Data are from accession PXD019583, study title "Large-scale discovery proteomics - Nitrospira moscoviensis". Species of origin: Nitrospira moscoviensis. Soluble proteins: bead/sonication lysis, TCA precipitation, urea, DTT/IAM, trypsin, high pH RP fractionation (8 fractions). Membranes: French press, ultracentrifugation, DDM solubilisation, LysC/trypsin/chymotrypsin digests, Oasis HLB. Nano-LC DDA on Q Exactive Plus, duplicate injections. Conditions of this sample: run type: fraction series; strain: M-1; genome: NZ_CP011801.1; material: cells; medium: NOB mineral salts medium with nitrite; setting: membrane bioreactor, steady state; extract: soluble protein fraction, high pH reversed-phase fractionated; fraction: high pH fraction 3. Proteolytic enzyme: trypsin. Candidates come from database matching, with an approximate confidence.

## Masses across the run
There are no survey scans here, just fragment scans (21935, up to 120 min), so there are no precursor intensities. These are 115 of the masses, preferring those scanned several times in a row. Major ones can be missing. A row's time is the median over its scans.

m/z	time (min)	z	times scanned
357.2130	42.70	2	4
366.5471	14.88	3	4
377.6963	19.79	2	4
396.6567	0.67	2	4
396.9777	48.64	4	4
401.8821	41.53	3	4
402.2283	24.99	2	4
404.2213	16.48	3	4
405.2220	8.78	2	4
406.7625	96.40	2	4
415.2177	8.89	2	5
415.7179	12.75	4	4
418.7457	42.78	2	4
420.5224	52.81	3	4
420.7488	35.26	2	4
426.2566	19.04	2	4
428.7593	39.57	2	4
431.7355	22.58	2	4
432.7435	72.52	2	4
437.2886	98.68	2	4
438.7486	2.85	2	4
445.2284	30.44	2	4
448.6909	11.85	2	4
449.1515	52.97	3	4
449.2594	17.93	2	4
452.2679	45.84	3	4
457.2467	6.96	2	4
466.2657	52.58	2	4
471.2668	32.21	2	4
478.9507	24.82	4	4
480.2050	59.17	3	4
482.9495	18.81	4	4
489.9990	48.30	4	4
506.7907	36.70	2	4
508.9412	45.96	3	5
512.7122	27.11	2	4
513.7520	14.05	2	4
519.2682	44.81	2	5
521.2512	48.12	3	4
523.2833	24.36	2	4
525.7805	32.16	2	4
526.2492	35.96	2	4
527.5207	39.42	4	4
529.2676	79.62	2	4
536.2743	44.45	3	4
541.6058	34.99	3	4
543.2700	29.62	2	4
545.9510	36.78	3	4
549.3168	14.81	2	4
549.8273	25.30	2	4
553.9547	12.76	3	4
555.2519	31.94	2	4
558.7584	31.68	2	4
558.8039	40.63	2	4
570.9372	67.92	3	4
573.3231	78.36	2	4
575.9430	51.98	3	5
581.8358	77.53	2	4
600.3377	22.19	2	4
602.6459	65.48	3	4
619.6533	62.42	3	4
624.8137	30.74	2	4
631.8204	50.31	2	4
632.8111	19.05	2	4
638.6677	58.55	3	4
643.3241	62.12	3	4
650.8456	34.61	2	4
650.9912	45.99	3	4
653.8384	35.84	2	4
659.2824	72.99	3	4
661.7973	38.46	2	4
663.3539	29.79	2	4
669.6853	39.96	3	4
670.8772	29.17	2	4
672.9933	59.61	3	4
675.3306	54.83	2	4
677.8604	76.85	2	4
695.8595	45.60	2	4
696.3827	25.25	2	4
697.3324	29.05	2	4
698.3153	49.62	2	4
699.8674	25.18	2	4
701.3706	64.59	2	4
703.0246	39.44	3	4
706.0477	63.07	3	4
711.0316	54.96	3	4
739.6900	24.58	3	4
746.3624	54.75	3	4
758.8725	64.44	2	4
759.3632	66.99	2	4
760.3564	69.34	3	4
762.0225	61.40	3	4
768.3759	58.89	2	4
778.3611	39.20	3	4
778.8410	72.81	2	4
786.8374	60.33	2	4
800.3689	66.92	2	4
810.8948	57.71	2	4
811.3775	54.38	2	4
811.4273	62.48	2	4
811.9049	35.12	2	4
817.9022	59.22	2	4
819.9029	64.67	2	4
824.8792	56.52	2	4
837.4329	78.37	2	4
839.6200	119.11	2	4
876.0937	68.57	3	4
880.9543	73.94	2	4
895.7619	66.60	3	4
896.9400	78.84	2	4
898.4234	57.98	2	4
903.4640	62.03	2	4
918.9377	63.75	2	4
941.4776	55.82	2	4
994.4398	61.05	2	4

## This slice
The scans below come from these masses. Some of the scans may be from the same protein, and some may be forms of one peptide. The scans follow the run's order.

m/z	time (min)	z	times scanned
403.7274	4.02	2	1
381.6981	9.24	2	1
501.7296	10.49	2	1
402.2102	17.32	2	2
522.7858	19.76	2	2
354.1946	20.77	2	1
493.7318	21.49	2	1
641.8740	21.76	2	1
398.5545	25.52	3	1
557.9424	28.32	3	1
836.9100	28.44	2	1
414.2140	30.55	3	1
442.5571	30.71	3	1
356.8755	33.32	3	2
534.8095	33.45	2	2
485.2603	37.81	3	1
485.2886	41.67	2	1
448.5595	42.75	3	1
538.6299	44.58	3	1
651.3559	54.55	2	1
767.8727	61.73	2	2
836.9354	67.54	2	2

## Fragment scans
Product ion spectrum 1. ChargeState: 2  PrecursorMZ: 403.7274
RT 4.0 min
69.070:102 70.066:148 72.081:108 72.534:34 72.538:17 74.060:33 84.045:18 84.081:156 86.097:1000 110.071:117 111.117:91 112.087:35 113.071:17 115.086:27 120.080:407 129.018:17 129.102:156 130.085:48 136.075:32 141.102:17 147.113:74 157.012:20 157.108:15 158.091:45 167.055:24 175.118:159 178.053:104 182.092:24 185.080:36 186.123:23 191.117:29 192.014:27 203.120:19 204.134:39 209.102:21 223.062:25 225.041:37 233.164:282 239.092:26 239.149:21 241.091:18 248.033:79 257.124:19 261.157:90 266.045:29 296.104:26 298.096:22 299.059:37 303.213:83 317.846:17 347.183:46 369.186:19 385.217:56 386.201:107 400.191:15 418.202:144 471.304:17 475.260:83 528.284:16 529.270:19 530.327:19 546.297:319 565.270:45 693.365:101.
Suggested sequence: IFAGDRK
Estimated probability: 98%
From: YhdP central domain-containing protein (NITMOv2_3250, A0A0K2GFA7)
Peak identities:
84.081 → K-NH3 immonium
86.097 → L/I immonium
112.087 → R-NH3 immonium
120.080 → F immonium
129.102 → y1-H2O
130.085 → y1-NH3
147.113 → y1
233.164 → a2
261.157 → b2
303.213 → y2
347.183 → y6++
400.191 → internal AGDR
475.260 → y4
528.284 → y5-H2O
529.270 → y5-NH3
546.297 → y5
693.365 → y6

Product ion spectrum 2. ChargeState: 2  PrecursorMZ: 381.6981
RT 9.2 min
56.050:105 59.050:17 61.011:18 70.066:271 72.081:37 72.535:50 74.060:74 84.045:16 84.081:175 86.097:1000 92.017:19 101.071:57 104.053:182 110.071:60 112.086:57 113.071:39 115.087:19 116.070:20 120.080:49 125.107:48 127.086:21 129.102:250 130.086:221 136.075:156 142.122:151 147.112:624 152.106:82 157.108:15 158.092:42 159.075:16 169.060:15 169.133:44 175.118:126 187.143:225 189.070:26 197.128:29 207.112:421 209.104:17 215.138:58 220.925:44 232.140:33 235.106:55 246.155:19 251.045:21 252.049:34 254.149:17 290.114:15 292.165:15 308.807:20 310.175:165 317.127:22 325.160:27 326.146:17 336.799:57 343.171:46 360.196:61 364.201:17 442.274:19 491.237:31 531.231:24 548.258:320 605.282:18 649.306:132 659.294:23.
Suggested sequence: LTGMQGR
Estimated probability: 99%
From: YhdP central domain-containing protein (NITMOv2_3250, A0A0K2GFA7)
Peak identities:
74.060 → T immonium
84.045 → Q-NH3 immonium
86.097 → L/I immonium
101.071 → Q immonium
104.053 → M immonium
112.086 → R-NH3 immonium
157.108 → y1-H2O
158.092 → y1-NH3
175.118 → y1
187.143 → a2
197.128 → b2-H2O
215.138 → b2
232.140 → y2
254.149 → b3-H2O
290.114 → internal TGM
317.127 → internal GMQ
325.160 → y6++
343.171 → y3-NH3
360.196 → y3
491.237 → y4
531.231 → y5-NH3
548.258 → y5
649.306 → y6

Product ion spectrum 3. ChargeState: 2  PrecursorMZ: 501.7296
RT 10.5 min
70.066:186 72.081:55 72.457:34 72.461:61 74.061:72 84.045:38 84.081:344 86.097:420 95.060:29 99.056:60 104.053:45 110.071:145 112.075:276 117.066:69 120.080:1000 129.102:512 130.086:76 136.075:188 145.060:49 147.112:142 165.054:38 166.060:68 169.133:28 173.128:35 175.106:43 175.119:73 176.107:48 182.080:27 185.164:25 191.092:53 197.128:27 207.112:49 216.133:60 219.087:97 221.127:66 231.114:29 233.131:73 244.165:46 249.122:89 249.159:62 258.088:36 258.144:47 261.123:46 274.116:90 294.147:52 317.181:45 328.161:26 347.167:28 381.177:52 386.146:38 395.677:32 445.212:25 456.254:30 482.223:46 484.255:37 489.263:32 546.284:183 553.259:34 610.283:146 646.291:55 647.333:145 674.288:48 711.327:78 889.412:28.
Suggested sequence: GSFTGATSM[Oxidation]K
Estimated probability: 99%
From: Nitrogen assimilation regulatory protein NtrX (ntrX, A0A0K2G9K9)
Peak identities:
74.061 → T immonium
84.081 → K-NH3 immonium
104.053 → M immonium
117.066 → a2
120.080 → F immonium
129.102 → y1-H2O
130.086 → y1-NH3
145.060 → b2
147.112 → y1
274.116 → b3-H2O
294.147 → y2
317.181 → y3-CH4SO
347.167 → y7-H2O++
381.177 → y3
482.223 → y4
489.263 → y5-CH4SO
546.284 → y6-CH4SO
553.259 → y5
610.283 → y6
647.333 → y7-CH4SO
711.327 → y7

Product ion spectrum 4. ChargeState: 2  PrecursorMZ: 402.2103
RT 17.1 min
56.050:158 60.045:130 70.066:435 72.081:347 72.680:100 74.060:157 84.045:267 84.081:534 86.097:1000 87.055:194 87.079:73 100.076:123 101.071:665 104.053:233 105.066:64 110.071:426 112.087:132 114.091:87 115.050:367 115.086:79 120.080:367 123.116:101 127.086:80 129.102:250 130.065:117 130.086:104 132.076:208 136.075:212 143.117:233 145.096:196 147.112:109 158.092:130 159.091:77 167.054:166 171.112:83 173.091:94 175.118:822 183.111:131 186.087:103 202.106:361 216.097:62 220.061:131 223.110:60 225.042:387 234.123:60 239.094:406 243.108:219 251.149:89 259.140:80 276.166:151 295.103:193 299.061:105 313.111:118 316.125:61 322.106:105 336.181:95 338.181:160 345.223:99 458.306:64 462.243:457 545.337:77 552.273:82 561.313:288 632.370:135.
Suggested sequence: GGQVWTR
Estimated probability: 98%
From: Large ribosomal subunit protein uL16 (rplP, A0A0K2G9J2)
Peak identities:
72.081 → V immonium
74.060 → T immonium
84.045 → Q-NH3 immonium
87.055 → a2
101.071 → Q immonium
112.087 → R-NH3 immonium
115.050 → b2
158.092 → y1-NH3
159.091 → W immonium
175.118 → y1
243.108 → b3
259.140 → y2-NH3
276.166 → y2
336.181 → y5-H2O++
462.243 → y3
561.313 → y4

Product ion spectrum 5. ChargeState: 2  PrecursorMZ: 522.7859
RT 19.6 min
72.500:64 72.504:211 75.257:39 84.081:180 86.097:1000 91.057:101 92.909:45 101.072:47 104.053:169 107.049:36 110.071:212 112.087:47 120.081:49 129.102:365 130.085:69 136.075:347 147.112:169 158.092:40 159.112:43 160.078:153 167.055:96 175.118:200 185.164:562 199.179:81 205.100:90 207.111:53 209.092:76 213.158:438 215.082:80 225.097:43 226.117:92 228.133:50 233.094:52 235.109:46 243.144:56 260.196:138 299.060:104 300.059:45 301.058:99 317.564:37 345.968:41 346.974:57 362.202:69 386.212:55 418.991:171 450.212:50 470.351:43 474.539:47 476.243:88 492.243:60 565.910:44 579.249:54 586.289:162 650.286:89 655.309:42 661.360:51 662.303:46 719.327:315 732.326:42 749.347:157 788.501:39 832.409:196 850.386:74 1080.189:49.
Suggested sequence: VLIGGENGTGK
Estimated probability: 99%
From: Nitrogen assimilation regulatory protein NtrX (ntrX, A0A0K2G9K9)
Peak identities:
84.081 → K-NH3 immonium
86.097 → L/I immonium
129.102 → y1-H2O
130.085 → y1-NH3
147.112 → y1
185.164 → a2
213.158 → b2
228.133 → internal IGG
362.202 → y4
476.243 → y5
662.303 → y7
719.327 → y8
832.409 → y9

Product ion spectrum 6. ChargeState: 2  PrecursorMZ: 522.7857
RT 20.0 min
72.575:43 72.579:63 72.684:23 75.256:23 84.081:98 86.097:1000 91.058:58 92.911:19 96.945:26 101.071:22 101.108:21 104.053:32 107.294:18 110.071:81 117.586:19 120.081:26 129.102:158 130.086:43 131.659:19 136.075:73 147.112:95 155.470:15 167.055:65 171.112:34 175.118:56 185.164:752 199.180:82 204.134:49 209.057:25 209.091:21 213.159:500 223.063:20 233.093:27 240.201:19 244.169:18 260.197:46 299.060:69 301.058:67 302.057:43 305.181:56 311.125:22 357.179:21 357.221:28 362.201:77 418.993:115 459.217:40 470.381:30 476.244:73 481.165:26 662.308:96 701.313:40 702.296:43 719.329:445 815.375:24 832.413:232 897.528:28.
Same precursor as scan 5 and at about the same time. Shared peaks include that scan's b2, y1, y4, y5, y7, y8 and y9.
Suggested sequence: VLIGGENGTGK
Estimated probability: 99%
From: Nitrogen assimilation regulatory protein NtrX (ntrX, A0A0K2G9K9)
Peak identities:
84.081 → K-NH3 immonium
86.097 → L/I immonium
101.108 → K immonium
129.102 → y1-H2O
130.086 → y1-NH3
147.112 → y1
171.112 → internal IG
185.164 → a2
204.134 → y2
213.159 → b2
305.181 → y3
362.201 → y4
459.217 → y5-NH3
476.244 → y5
662.308 → y7
701.313 → y8-H2O
702.296 → y8-NH3
719.329 → y8
832.413 → y9

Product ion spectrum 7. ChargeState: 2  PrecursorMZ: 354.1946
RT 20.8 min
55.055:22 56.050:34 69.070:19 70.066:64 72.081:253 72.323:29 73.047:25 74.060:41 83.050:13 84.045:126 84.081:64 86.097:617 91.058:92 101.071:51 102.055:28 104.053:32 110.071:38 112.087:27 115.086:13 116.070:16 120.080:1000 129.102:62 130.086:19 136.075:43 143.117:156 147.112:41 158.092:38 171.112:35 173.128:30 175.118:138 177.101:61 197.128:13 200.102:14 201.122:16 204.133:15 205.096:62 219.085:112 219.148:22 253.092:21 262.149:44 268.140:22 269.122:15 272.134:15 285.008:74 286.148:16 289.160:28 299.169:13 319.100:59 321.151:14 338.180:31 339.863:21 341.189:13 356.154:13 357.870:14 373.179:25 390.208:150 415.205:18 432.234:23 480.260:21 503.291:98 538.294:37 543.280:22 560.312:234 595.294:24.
Suggested sequence: FGGLSAR
Estimated probability: 75%
Close rivals: FGLGSAR (confidence 5%)
From: YhdP central domain-containing protein (NITMOv2_3250, A0A0K2GFA7), if the peptide is right
Peak identities (best match):
86.097 → L/I immonium
112.087 → R-NH3 immonium
120.080 → F immonium
143.117 → internal GL-CO
158.092 → y1-NH3
171.112 → internal GL
173.128 → internal LS-CO
175.118 → y1
177.101 → a2
201.122 → internal LS
205.096 → b2
503.291 → y5
543.280 → y6-NH3
560.312 → y6

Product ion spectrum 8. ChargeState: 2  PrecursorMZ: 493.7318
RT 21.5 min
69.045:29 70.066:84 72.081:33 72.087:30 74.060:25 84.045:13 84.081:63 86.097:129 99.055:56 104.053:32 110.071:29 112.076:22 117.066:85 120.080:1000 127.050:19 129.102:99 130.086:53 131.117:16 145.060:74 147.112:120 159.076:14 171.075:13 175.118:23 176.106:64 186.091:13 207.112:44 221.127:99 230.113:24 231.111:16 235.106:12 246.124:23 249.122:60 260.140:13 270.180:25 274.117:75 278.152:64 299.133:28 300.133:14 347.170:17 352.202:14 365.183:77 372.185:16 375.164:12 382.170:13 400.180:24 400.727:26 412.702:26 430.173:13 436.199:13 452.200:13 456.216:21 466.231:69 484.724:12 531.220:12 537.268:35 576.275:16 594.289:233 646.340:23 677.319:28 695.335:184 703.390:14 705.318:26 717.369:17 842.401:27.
Compared with scan 3, the neutral mass is about 16.00 Da lighter. Recurring here: scan 3's b2 and y1. Shifted by that mass: scan 3's y2 to 278.152, y3 to 365.183, y4 to 466.231, y5 to 537.268, y6 to 594.289.
Suggested sequence: GSFTGATSMK
Estimated probability: 99%
From: Nitrogen assimilation regulatory protein NtrX (ntrX, A0A0K2G9K9)
Peak identities:
74.060 → T immonium
84.081 → K-NH3 immonium
104.053 → M immonium
117.066 → a2
120.080 → F immonium
127.050 → b2-H2O
129.102 → y1-H2O
130.086 → y1-NH3
145.060 → b2
147.112 → y1
159.076 → internal TG
207.112 → internal SF-CO
221.127 → internal FT-CO
230.113 → internal TGA
231.111 → internal FT-H2O
235.106 → internal SF
249.122 → internal FT
260.140 → y2-H2O
274.117 → b3-H2O
278.152 → y2
347.170 → y3-H2O
365.183 → y3
375.164 → b4-H2O
412.702 → y8-H2O++
456.216 → y9-H2O++
466.231 → y4
484.724 → precursor-H2O++
537.268 → y5
576.275 → y6-H2O
594.289 → y6
677.319 → y7-H2O
695.335 → y7
842.401 → y8

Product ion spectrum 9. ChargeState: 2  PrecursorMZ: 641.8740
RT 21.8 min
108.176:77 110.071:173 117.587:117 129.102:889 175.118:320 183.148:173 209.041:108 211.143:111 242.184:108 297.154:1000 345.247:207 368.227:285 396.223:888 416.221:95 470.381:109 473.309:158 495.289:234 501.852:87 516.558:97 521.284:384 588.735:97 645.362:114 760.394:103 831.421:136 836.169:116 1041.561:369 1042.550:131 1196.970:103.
Suggested sequence: LKPLADNLKDR
Estimated probability: 99%
From: Phospho-2-dehydro-3-deoxyheptonate aldolase (aroF, A0A0K2GFW6)
Peak identities:
175.118 → y1
242.184 → b2
416.221 → y7++
521.284 → y9++
645.362 → y5
760.394 → y6
831.421 → y7
1041.561 → y9

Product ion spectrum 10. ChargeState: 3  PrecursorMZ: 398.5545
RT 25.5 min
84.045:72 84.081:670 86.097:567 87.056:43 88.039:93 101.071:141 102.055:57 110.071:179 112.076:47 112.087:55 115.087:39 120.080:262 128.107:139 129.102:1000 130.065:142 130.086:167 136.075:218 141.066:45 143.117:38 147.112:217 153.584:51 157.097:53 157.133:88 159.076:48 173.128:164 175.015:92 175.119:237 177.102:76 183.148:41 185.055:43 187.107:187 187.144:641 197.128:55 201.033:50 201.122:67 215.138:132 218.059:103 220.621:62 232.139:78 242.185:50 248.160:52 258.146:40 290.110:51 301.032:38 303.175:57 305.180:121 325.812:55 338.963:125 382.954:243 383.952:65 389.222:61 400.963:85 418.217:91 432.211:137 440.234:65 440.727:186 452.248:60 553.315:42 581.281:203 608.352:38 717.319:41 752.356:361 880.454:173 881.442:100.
Suggested sequence: VTIKGENFGTK
Estimated probability: 99%
From: IPT/TIG domain-containing protein (NITMOv2_1097, A0A0K2G998)
Peak identities:
84.045 → E-H2O immonium
84.081 → K-NH3 immonium
86.097 → L/I immonium
87.056 → N immonium
102.055 → E immonium
120.080 → F immonium
129.102 → y1-H2O
130.086 → y1-NH3
147.112 → y1
173.128 → a2
201.122 → b2
248.160 → y2
305.180 → y3
432.211 → y8-NH3++
440.727 → y8++
452.248 → y4
752.356 → y7
880.454 → y8

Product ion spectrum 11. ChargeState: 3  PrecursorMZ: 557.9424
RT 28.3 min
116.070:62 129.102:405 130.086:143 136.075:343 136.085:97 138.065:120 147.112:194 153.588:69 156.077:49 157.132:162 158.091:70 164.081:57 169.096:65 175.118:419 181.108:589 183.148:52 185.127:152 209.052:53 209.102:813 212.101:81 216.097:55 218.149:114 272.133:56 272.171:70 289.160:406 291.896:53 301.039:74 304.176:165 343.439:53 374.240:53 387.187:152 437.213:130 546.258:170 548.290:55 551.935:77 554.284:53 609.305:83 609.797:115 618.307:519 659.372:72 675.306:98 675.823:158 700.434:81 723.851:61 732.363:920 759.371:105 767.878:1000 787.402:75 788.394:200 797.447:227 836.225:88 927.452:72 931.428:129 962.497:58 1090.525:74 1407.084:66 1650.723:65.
Suggested sequence: HALDQYRLEQENR
Estimated probability: 99%
From: Nitrogen assimilation regulatory protein NtrX (ntrX, A0A0K2G9K9)
Peak identities:
136.075 → Y immonium
157.132 → internal AL-CO
158.091 → y1-NH3
175.118 → y1
181.108 → a2
185.127 → internal AL
209.102 → b2
272.133 → y2-NH3
289.160 → y2
304.176 → b3-H2O
437.213 → b4
546.258 → y4
551.935 → precursor-H2O+++
554.284 → y8++
609.305 → y9-H2O++
609.797 → y9-NH3++
618.307 → y9++
675.306 → y5
675.823 → y10++
723.851 → y11-NH3++
732.363 → y11++
759.371 → y12-NH3++
767.878 → y12++
788.394 → y6
927.452 → y7-NH3
1090.525 → y8-NH3

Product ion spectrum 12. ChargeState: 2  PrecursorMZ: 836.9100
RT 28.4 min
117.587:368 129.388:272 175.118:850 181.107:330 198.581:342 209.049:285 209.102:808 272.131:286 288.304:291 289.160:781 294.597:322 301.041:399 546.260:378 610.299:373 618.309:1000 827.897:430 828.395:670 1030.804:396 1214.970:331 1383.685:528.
Suggested sequence: HALDQYRLEQENR picked at isotope +1
Estimated probability: 90%
From: Nitrogen assimilation regulatory protein NtrX (ntrX, A0A0K2G9K9)
Peak identities:
175.118 → y1
181.107 → a2
209.102 → b2
272.131 → y2-NH3
289.160 → y2
546.260 → y4
618.309 → y9++
827.897 → precursor-NH3++
828.395 → precursor-NH3++ isotope

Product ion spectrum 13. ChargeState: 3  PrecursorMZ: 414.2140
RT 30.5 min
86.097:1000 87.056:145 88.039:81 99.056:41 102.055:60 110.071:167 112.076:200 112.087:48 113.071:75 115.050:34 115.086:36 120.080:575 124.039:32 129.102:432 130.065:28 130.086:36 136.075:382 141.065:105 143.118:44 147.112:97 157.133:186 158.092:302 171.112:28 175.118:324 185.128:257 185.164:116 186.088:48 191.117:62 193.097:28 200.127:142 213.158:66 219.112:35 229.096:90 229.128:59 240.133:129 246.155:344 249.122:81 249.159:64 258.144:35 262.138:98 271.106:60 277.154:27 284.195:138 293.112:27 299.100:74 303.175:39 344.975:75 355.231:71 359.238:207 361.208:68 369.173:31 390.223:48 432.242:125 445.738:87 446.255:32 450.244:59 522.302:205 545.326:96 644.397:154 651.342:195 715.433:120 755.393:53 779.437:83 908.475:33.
Suggested sequence: NAFEKEYIAR
Estimated probability: 99%
From: Nitrogen assimilation regulatory protein NtrX (ntrX, A0A0K2G9K9)
Peak identities:
86.097 → L/I immonium
87.056 → a1
102.055 → E immonium
112.087 → R-NH3 immonium
120.080 → F immonium
136.075 → Y immonium
157.133 → internal IA-CO
158.092 → a2
175.118 → y1
185.128 → internal IA
186.088 → b2
191.117 → internal AF-CO
219.112 → internal AF
229.128 → y2-NH3
240.133 → internal EK-H2O
246.155 → y2
249.159 → internal YI-CO
258.144 → internal EK
277.154 → internal YI
293.112 → internal EY
359.238 → y3
390.223 → y6++
445.738 → y7-H2O++
522.302 → y4
651.342 → y5
779.437 → y6
908.475 → y7

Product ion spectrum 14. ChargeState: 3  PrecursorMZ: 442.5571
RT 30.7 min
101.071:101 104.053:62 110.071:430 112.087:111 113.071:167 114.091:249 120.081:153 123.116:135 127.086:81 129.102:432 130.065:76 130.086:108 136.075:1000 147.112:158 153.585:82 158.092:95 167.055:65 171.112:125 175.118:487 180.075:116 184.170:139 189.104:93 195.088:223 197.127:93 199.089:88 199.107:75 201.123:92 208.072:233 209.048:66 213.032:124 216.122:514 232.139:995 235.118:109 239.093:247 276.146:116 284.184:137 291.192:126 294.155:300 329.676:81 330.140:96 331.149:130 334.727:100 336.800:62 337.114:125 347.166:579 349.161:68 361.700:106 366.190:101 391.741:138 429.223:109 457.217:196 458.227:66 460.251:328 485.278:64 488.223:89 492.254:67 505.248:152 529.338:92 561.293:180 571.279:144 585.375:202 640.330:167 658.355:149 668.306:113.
Suggested sequence: NPHGVYPTLN[Deamidated]GR
Estimated probability: 99%
From: YhdP central domain-containing protein (NITMOv2_3250, A0A0K2GFA7)
Peak identities:
110.071 → H immonium
112.087 → R-NH3 immonium
136.075 → Y immonium
158.092 → y1-NH3
171.112 → internal PT-CO
175.118 → y1
195.088 → internal HG
199.107 → internal PT
232.139 → y2
235.118 → internal PH
294.155 → internal HGV
329.676 → y6++
330.140 → y3-NH3
331.149 → b3-H2O
347.166 → y3
349.161 → b3
457.217 → internal HGVY
460.251 → y4
488.223 → b5-NH3
505.248 → b5
561.293 → y5
640.330 → y6-H2O
658.355 → y6
668.306 → b6

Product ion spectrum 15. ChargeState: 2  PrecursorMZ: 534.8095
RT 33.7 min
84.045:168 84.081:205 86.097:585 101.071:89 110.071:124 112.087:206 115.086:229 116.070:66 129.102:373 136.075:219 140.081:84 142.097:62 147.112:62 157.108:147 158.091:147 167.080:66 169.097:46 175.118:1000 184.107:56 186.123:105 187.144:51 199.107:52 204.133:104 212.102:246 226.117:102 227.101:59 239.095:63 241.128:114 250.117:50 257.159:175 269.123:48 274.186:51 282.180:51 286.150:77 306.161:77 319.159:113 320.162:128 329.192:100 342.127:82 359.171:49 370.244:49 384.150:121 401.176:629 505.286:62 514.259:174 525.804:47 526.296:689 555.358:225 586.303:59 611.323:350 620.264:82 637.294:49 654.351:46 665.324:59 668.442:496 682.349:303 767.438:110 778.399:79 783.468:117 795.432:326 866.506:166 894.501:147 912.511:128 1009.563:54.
Suggested sequence: REDIPALVR
Estimated probability: 99%
From: Nitrogen assimilation regulatory protein NtrX (ntrX, A0A0K2G9K9)
Peak identities:
84.045 → E-H2O immonium
86.097 → L/I immonium
112.087 → R-NH3 immonium
157.108 → y1-H2O
158.091 → y1-NH3
169.097 → internal PA
175.118 → y1
257.159 → y2-NH3
269.123 → b2-NH3
274.186 → y2
282.180 → internal IPA
286.150 → b2
306.161 → b5++
370.244 → y3-NH3
384.150 → b3-NH3
401.176 → b3
514.259 → b4
525.804 → precursor-H2O++
526.296 → precursor-NH3++
555.358 → y5
654.351 → a6
665.324 → b6-NH3
668.442 → y6
682.349 → b6
767.438 → a7
778.399 → b7-NH3
783.468 → y7
795.432 → b7
866.506 → a8
894.501 → b8
912.511 → y8

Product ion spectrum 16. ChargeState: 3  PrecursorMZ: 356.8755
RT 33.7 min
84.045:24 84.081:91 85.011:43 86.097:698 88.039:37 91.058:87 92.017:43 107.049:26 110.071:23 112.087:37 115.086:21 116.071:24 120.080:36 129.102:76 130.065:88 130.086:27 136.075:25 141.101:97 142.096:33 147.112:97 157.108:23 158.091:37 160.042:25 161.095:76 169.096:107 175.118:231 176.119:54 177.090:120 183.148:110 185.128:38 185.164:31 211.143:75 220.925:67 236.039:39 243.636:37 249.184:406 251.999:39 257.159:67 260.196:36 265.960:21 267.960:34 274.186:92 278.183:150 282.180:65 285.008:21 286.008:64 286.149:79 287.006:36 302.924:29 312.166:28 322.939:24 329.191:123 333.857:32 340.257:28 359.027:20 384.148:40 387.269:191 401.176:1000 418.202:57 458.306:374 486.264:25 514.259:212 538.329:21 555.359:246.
The same neutral mass as scan 15, in a different charge state and at about the same time. Recurring here: that scan's b2, b3, b4, y1, y2 and y5.
Suggested sequence: REDIPALVR
Estimated probability: 99%
From: Nitrogen assimilation regulatory protein NtrX (ntrX, A0A0K2G9K9)
Peak identities:
84.045 → E-H2O immonium
86.097 → L/I immonium
88.039 → D immonium
112.087 → R-NH3 immonium
141.101 → internal PA-CO
157.108 → y1-H2O
158.091 → y1-NH3
169.096 → internal PA
175.118 → y1
176.119 → y1 isotope
183.148 → internal IP-CO
185.128 → internal AL
211.143 → internal IP
257.159 → y2-NH3
274.186 → y2
278.183 → y5++
282.180 → internal IPA
286.149 → b2
384.148 → b3-NH3
387.269 → y3
401.176 → b3
458.306 → y4
486.264 → a4
514.259 → b4
538.329 → y5-NH3
555.359 → y5

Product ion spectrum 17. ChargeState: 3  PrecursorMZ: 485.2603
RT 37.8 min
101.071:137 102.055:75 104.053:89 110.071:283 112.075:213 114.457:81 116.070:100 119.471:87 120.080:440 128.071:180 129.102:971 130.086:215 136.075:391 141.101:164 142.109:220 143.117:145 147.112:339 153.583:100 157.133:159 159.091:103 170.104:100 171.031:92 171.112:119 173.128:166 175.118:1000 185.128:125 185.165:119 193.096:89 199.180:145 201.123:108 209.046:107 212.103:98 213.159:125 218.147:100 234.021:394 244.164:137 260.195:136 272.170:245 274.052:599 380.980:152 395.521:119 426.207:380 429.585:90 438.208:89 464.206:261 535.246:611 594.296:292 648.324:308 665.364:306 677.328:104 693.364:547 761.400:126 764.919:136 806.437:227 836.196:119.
Suggested sequence: RPGDPAVLIASSDR
Estimated probability: 99%
From: UDP-glucose 4-epimerase (galE, A0A0K2GF41)
Peak identities:
175.118 → y1
426.207 → b4
464.206 → y4
535.246 → y5
594.296 → b6
648.324 → y6
665.364 → a7
693.364 → b7
761.400 → y7
806.437 → b8

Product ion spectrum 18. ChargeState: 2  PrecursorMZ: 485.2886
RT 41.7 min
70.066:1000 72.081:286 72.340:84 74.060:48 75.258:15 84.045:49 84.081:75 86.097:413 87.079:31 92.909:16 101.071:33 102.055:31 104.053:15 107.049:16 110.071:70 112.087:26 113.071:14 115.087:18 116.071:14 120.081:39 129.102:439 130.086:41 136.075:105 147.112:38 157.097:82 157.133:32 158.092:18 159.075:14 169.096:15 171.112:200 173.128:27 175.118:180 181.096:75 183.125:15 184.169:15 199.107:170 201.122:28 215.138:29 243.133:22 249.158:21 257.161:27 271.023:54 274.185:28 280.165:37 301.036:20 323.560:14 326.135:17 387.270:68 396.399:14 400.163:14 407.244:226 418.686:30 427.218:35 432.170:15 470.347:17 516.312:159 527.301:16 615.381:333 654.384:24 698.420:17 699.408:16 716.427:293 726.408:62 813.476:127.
Suggested sequence: GVPTVEIVR
Estimated probability: 99%
From: YlxP-like protein (NITMOv2_4482, A0A0K2GIU3)
Peak identities:
70.066 → P immonium
72.081 → V immonium
74.060 → T immonium
84.045 → E-H2O immonium
86.097 → L/I immonium
102.055 → E immonium
112.087 → R-NH3 immonium
129.102 → a2
157.097 → b2
158.092 → y1-NH3
171.112 → internal PT-CO
173.128 → internal TV-CO
175.118 → y1
181.096 → internal PT-H2O
199.107 → internal PT
201.122 → internal TV
215.138 → internal EI-CO
243.133 → internal EI
257.161 → y2-NH3
274.185 → y2
387.270 → y3
407.244 → y7++
427.218 → internal PTVE
516.312 → y4
615.381 → y5
698.420 → y6-H2O
716.427 → y6
813.476 → y7

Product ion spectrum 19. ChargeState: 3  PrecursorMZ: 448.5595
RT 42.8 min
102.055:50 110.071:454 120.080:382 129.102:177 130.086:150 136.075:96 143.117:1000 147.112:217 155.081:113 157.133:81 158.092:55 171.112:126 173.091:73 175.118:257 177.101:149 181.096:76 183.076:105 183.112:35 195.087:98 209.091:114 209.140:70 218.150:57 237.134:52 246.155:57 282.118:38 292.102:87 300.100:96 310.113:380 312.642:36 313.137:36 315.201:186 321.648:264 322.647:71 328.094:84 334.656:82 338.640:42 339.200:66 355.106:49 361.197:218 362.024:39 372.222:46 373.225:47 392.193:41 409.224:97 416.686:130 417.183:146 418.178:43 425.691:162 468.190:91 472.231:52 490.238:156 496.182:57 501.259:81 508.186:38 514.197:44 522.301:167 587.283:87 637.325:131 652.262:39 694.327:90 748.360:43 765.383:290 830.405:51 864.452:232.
Suggested sequence: GLDGHVQDLYAR
Estimated probability: 99%
From: YhdP central domain-containing protein (NITMOv2_3250, A0A0K2GFA7)
Peak identities:
110.071 → H immonium
136.075 → Y immonium
143.117 → a2
158.092 → y1-NH3
171.112 → b2
175.118 → y1
246.155 → y2
310.113 → internal DGH
392.193 → y3-NH3
501.259 → y8++
522.301 → y4
587.283 → y10++
637.325 → y5
748.360 → y6-NH3
765.383 → y6
864.452 → y7

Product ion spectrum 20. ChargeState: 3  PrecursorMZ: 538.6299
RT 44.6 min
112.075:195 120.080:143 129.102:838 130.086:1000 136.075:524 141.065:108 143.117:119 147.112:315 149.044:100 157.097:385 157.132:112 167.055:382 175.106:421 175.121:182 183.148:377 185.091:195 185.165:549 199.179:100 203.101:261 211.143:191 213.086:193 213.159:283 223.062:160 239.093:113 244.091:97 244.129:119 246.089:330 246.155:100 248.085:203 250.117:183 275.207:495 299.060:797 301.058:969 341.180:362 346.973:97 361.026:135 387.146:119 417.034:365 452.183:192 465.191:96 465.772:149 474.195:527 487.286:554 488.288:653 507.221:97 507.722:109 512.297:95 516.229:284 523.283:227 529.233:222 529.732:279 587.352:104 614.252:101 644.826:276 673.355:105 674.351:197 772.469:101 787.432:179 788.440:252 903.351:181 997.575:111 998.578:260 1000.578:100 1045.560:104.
Suggested sequence: VLIGGEN[Deamidated]GTGKELVAR
Estimated probability: 85%
From: Nitrogen assimilation regulatory protein NtrX (ntrX, A0A0K2G9K9)
Peak identities:
175.121 → y1
185.165 → a2
213.159 → b2
246.155 → y2
465.772 → y9++
523.283 → y10++
587.352 → y5
644.826 → y13++
772.469 → y7
1045.560 → y10

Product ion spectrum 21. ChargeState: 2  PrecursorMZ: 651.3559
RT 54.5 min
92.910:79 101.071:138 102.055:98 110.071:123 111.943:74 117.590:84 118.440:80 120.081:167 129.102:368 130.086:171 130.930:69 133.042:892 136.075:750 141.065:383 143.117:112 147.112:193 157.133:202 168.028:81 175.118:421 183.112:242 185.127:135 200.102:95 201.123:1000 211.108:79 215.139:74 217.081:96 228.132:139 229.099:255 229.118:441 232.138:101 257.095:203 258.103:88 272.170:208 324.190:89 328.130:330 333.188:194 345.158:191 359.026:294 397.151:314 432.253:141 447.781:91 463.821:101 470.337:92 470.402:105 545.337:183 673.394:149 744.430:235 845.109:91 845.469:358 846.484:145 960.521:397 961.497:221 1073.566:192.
Suggested sequence: EVIDTAQLVTGR
Estimated probability: 99%
From: UDP-glucose 4-epimerase (galE, A0A0K2GF41)
Peak identities:
101.071 → Q immonium
102.055 → a1
175.118 → y1
201.123 → a2
211.108 → b2-H2O
229.118 → b2
232.138 → y2
324.190 → b3-H2O
333.188 → y3
432.253 → y4
545.337 → y5
673.394 → y6
744.430 → y7
845.469 → y8

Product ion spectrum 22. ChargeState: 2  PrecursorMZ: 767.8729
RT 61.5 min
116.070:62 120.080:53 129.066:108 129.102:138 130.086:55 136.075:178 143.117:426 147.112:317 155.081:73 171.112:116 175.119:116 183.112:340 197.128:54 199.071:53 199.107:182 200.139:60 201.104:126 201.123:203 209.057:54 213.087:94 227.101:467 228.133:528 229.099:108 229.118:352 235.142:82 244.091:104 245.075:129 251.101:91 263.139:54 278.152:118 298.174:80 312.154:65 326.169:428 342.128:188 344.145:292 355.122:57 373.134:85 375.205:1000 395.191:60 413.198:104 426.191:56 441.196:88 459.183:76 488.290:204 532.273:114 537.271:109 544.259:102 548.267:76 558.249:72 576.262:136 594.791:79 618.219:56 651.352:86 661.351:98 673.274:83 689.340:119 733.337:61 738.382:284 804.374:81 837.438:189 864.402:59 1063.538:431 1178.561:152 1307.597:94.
Suggested sequence: GAVEDPEVSYLPMK
Estimated probability: 99%
From: YhdP central domain-containing protein (NITMOv2_3250, A0A0K2GFA7)
Peak identities:
129.066 → b2
129.102 → y1-H2O
130.086 → y1-NH3
136.075 → Y immonium
147.112 → y1
200.139 → a3
228.133 → b3
278.152 → y2
326.169 → internal PEV
342.128 → internal EDP
344.145 → internal VED
375.205 → y3
413.198 → internal PEVS
441.196 → internal VEDP
488.290 → y4
532.273 → y9++
576.262 → internal PEVSY
651.352 → y5
738.382 → y6
837.438 → y7
1063.538 → y9
1178.561 → y10
1307.597 → y11

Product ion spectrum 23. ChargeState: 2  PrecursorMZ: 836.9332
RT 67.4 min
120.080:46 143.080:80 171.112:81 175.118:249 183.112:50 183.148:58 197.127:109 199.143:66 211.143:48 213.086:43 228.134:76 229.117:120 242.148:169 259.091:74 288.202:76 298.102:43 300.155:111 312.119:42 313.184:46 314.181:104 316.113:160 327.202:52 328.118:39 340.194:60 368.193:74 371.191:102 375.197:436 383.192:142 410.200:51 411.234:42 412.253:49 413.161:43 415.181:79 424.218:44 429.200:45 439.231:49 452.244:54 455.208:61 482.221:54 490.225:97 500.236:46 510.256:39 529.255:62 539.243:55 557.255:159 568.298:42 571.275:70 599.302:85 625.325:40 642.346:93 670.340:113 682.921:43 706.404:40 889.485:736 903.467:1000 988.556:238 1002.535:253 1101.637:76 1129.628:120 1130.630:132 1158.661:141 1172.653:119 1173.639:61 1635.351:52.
Suggested sequence: LQEEGGATVSRLQER
Estimated probability: 90%
From: L,D-TPase catalytic domain-containing protein (NITMOv2_0278, A0A0K2G7X8)
Peak identities:
175.118 → y1
242.148 → b2
371.191 → b3
482.221 → b4-H2O
500.236 → b4
539.243 → b5-H2O
557.255 → b5
988.556 → y8
1173.639 → y11

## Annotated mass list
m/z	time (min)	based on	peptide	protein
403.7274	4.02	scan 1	IFAGDRK	YhdP central domain-containing protein (A0A0K2GFA7)
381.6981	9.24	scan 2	LTGMQGR	YhdP central domain-containing protein (A0A0K2GFA7)
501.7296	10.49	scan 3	GSFTGATSM[Oxidation]K	ntrX
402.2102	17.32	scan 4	GGQVWTR	rplP
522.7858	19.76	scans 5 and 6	VLIGGENGTGK	ntrX
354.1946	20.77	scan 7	FGGLSAR (uncertain)	YhdP central domain-containing protein (A0A0K2GFA7), if the peptide is right
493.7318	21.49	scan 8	GSFTGATSMK	ntrX
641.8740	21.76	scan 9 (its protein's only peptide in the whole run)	LKPLADNLKDR	aroF (rests on one peptide)
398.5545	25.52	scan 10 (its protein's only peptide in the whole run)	VTIKGENFGTK	IPT/TIG domain-containing protein (A0A0K2G998) (rests on one peptide)
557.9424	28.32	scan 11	HALDQYRLEQENR	ntrX
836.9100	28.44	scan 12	HALDQYRLEQENR picked at isotope +1	ntrX
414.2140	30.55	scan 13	NAFEKEYIAR	ntrX
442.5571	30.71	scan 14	NPHGVYPTLN[Deamidated]GR	YhdP central domain-containing protein (A0A0K2GFA7)
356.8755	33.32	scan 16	REDIPALVR	ntrX
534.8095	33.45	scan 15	REDIPALVR	ntrX
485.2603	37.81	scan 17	RPGDPAVLIASSDR	galE
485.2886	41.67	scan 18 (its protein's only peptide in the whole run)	GVPTVEIVR	YlxP-like protein (A0A0K2GIU3) (rests on one peptide)
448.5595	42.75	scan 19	GLDGHVQDLYAR	YhdP central domain-containing protein (A0A0K2GFA7)
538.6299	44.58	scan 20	VLIGGEN[Deamidated]GTGKELVAR	ntrX
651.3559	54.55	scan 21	EVIDTAQLVTGR	galE
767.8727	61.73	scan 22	GAVEDPEVSYLPMK	YhdP central domain-containing protein (A0A0K2GFA7)
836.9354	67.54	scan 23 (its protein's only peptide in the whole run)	LQEEGGATVSRLQER	L,D-TPase catalytic domain-containing protein (A0A0K2G7X8) (rests on one peptide)

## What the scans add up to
- Scans 1, 2, 14, 19 and 22: 5 peptides of YhdP central domain-containing protein (NITMOv2_3250, A0A0K2GFA7). These scans cover residues 517-523, 734-745, 919-930, 1040-1046 and 1057-1070 of its 1119 residues. Scan 7 may belong here too.
- Scans 3, 5, 6, 8, 11, 12, 13, 15, 16 and 20: 6 peptides of Nitrogen assimilation regulatory protein NtrX (ntrX, A0A0K2G9K9). These scans cover residues 116-128, 164-179, 215-224, 315-323 and 417-426 of its 464 residues.
- Scans 17 and 21: 2 peptides of UDP-glucose 4-epimerase (galE, A0A0K2GF41). These scans cover residues 260-271 and 281-294 of its 328 residues.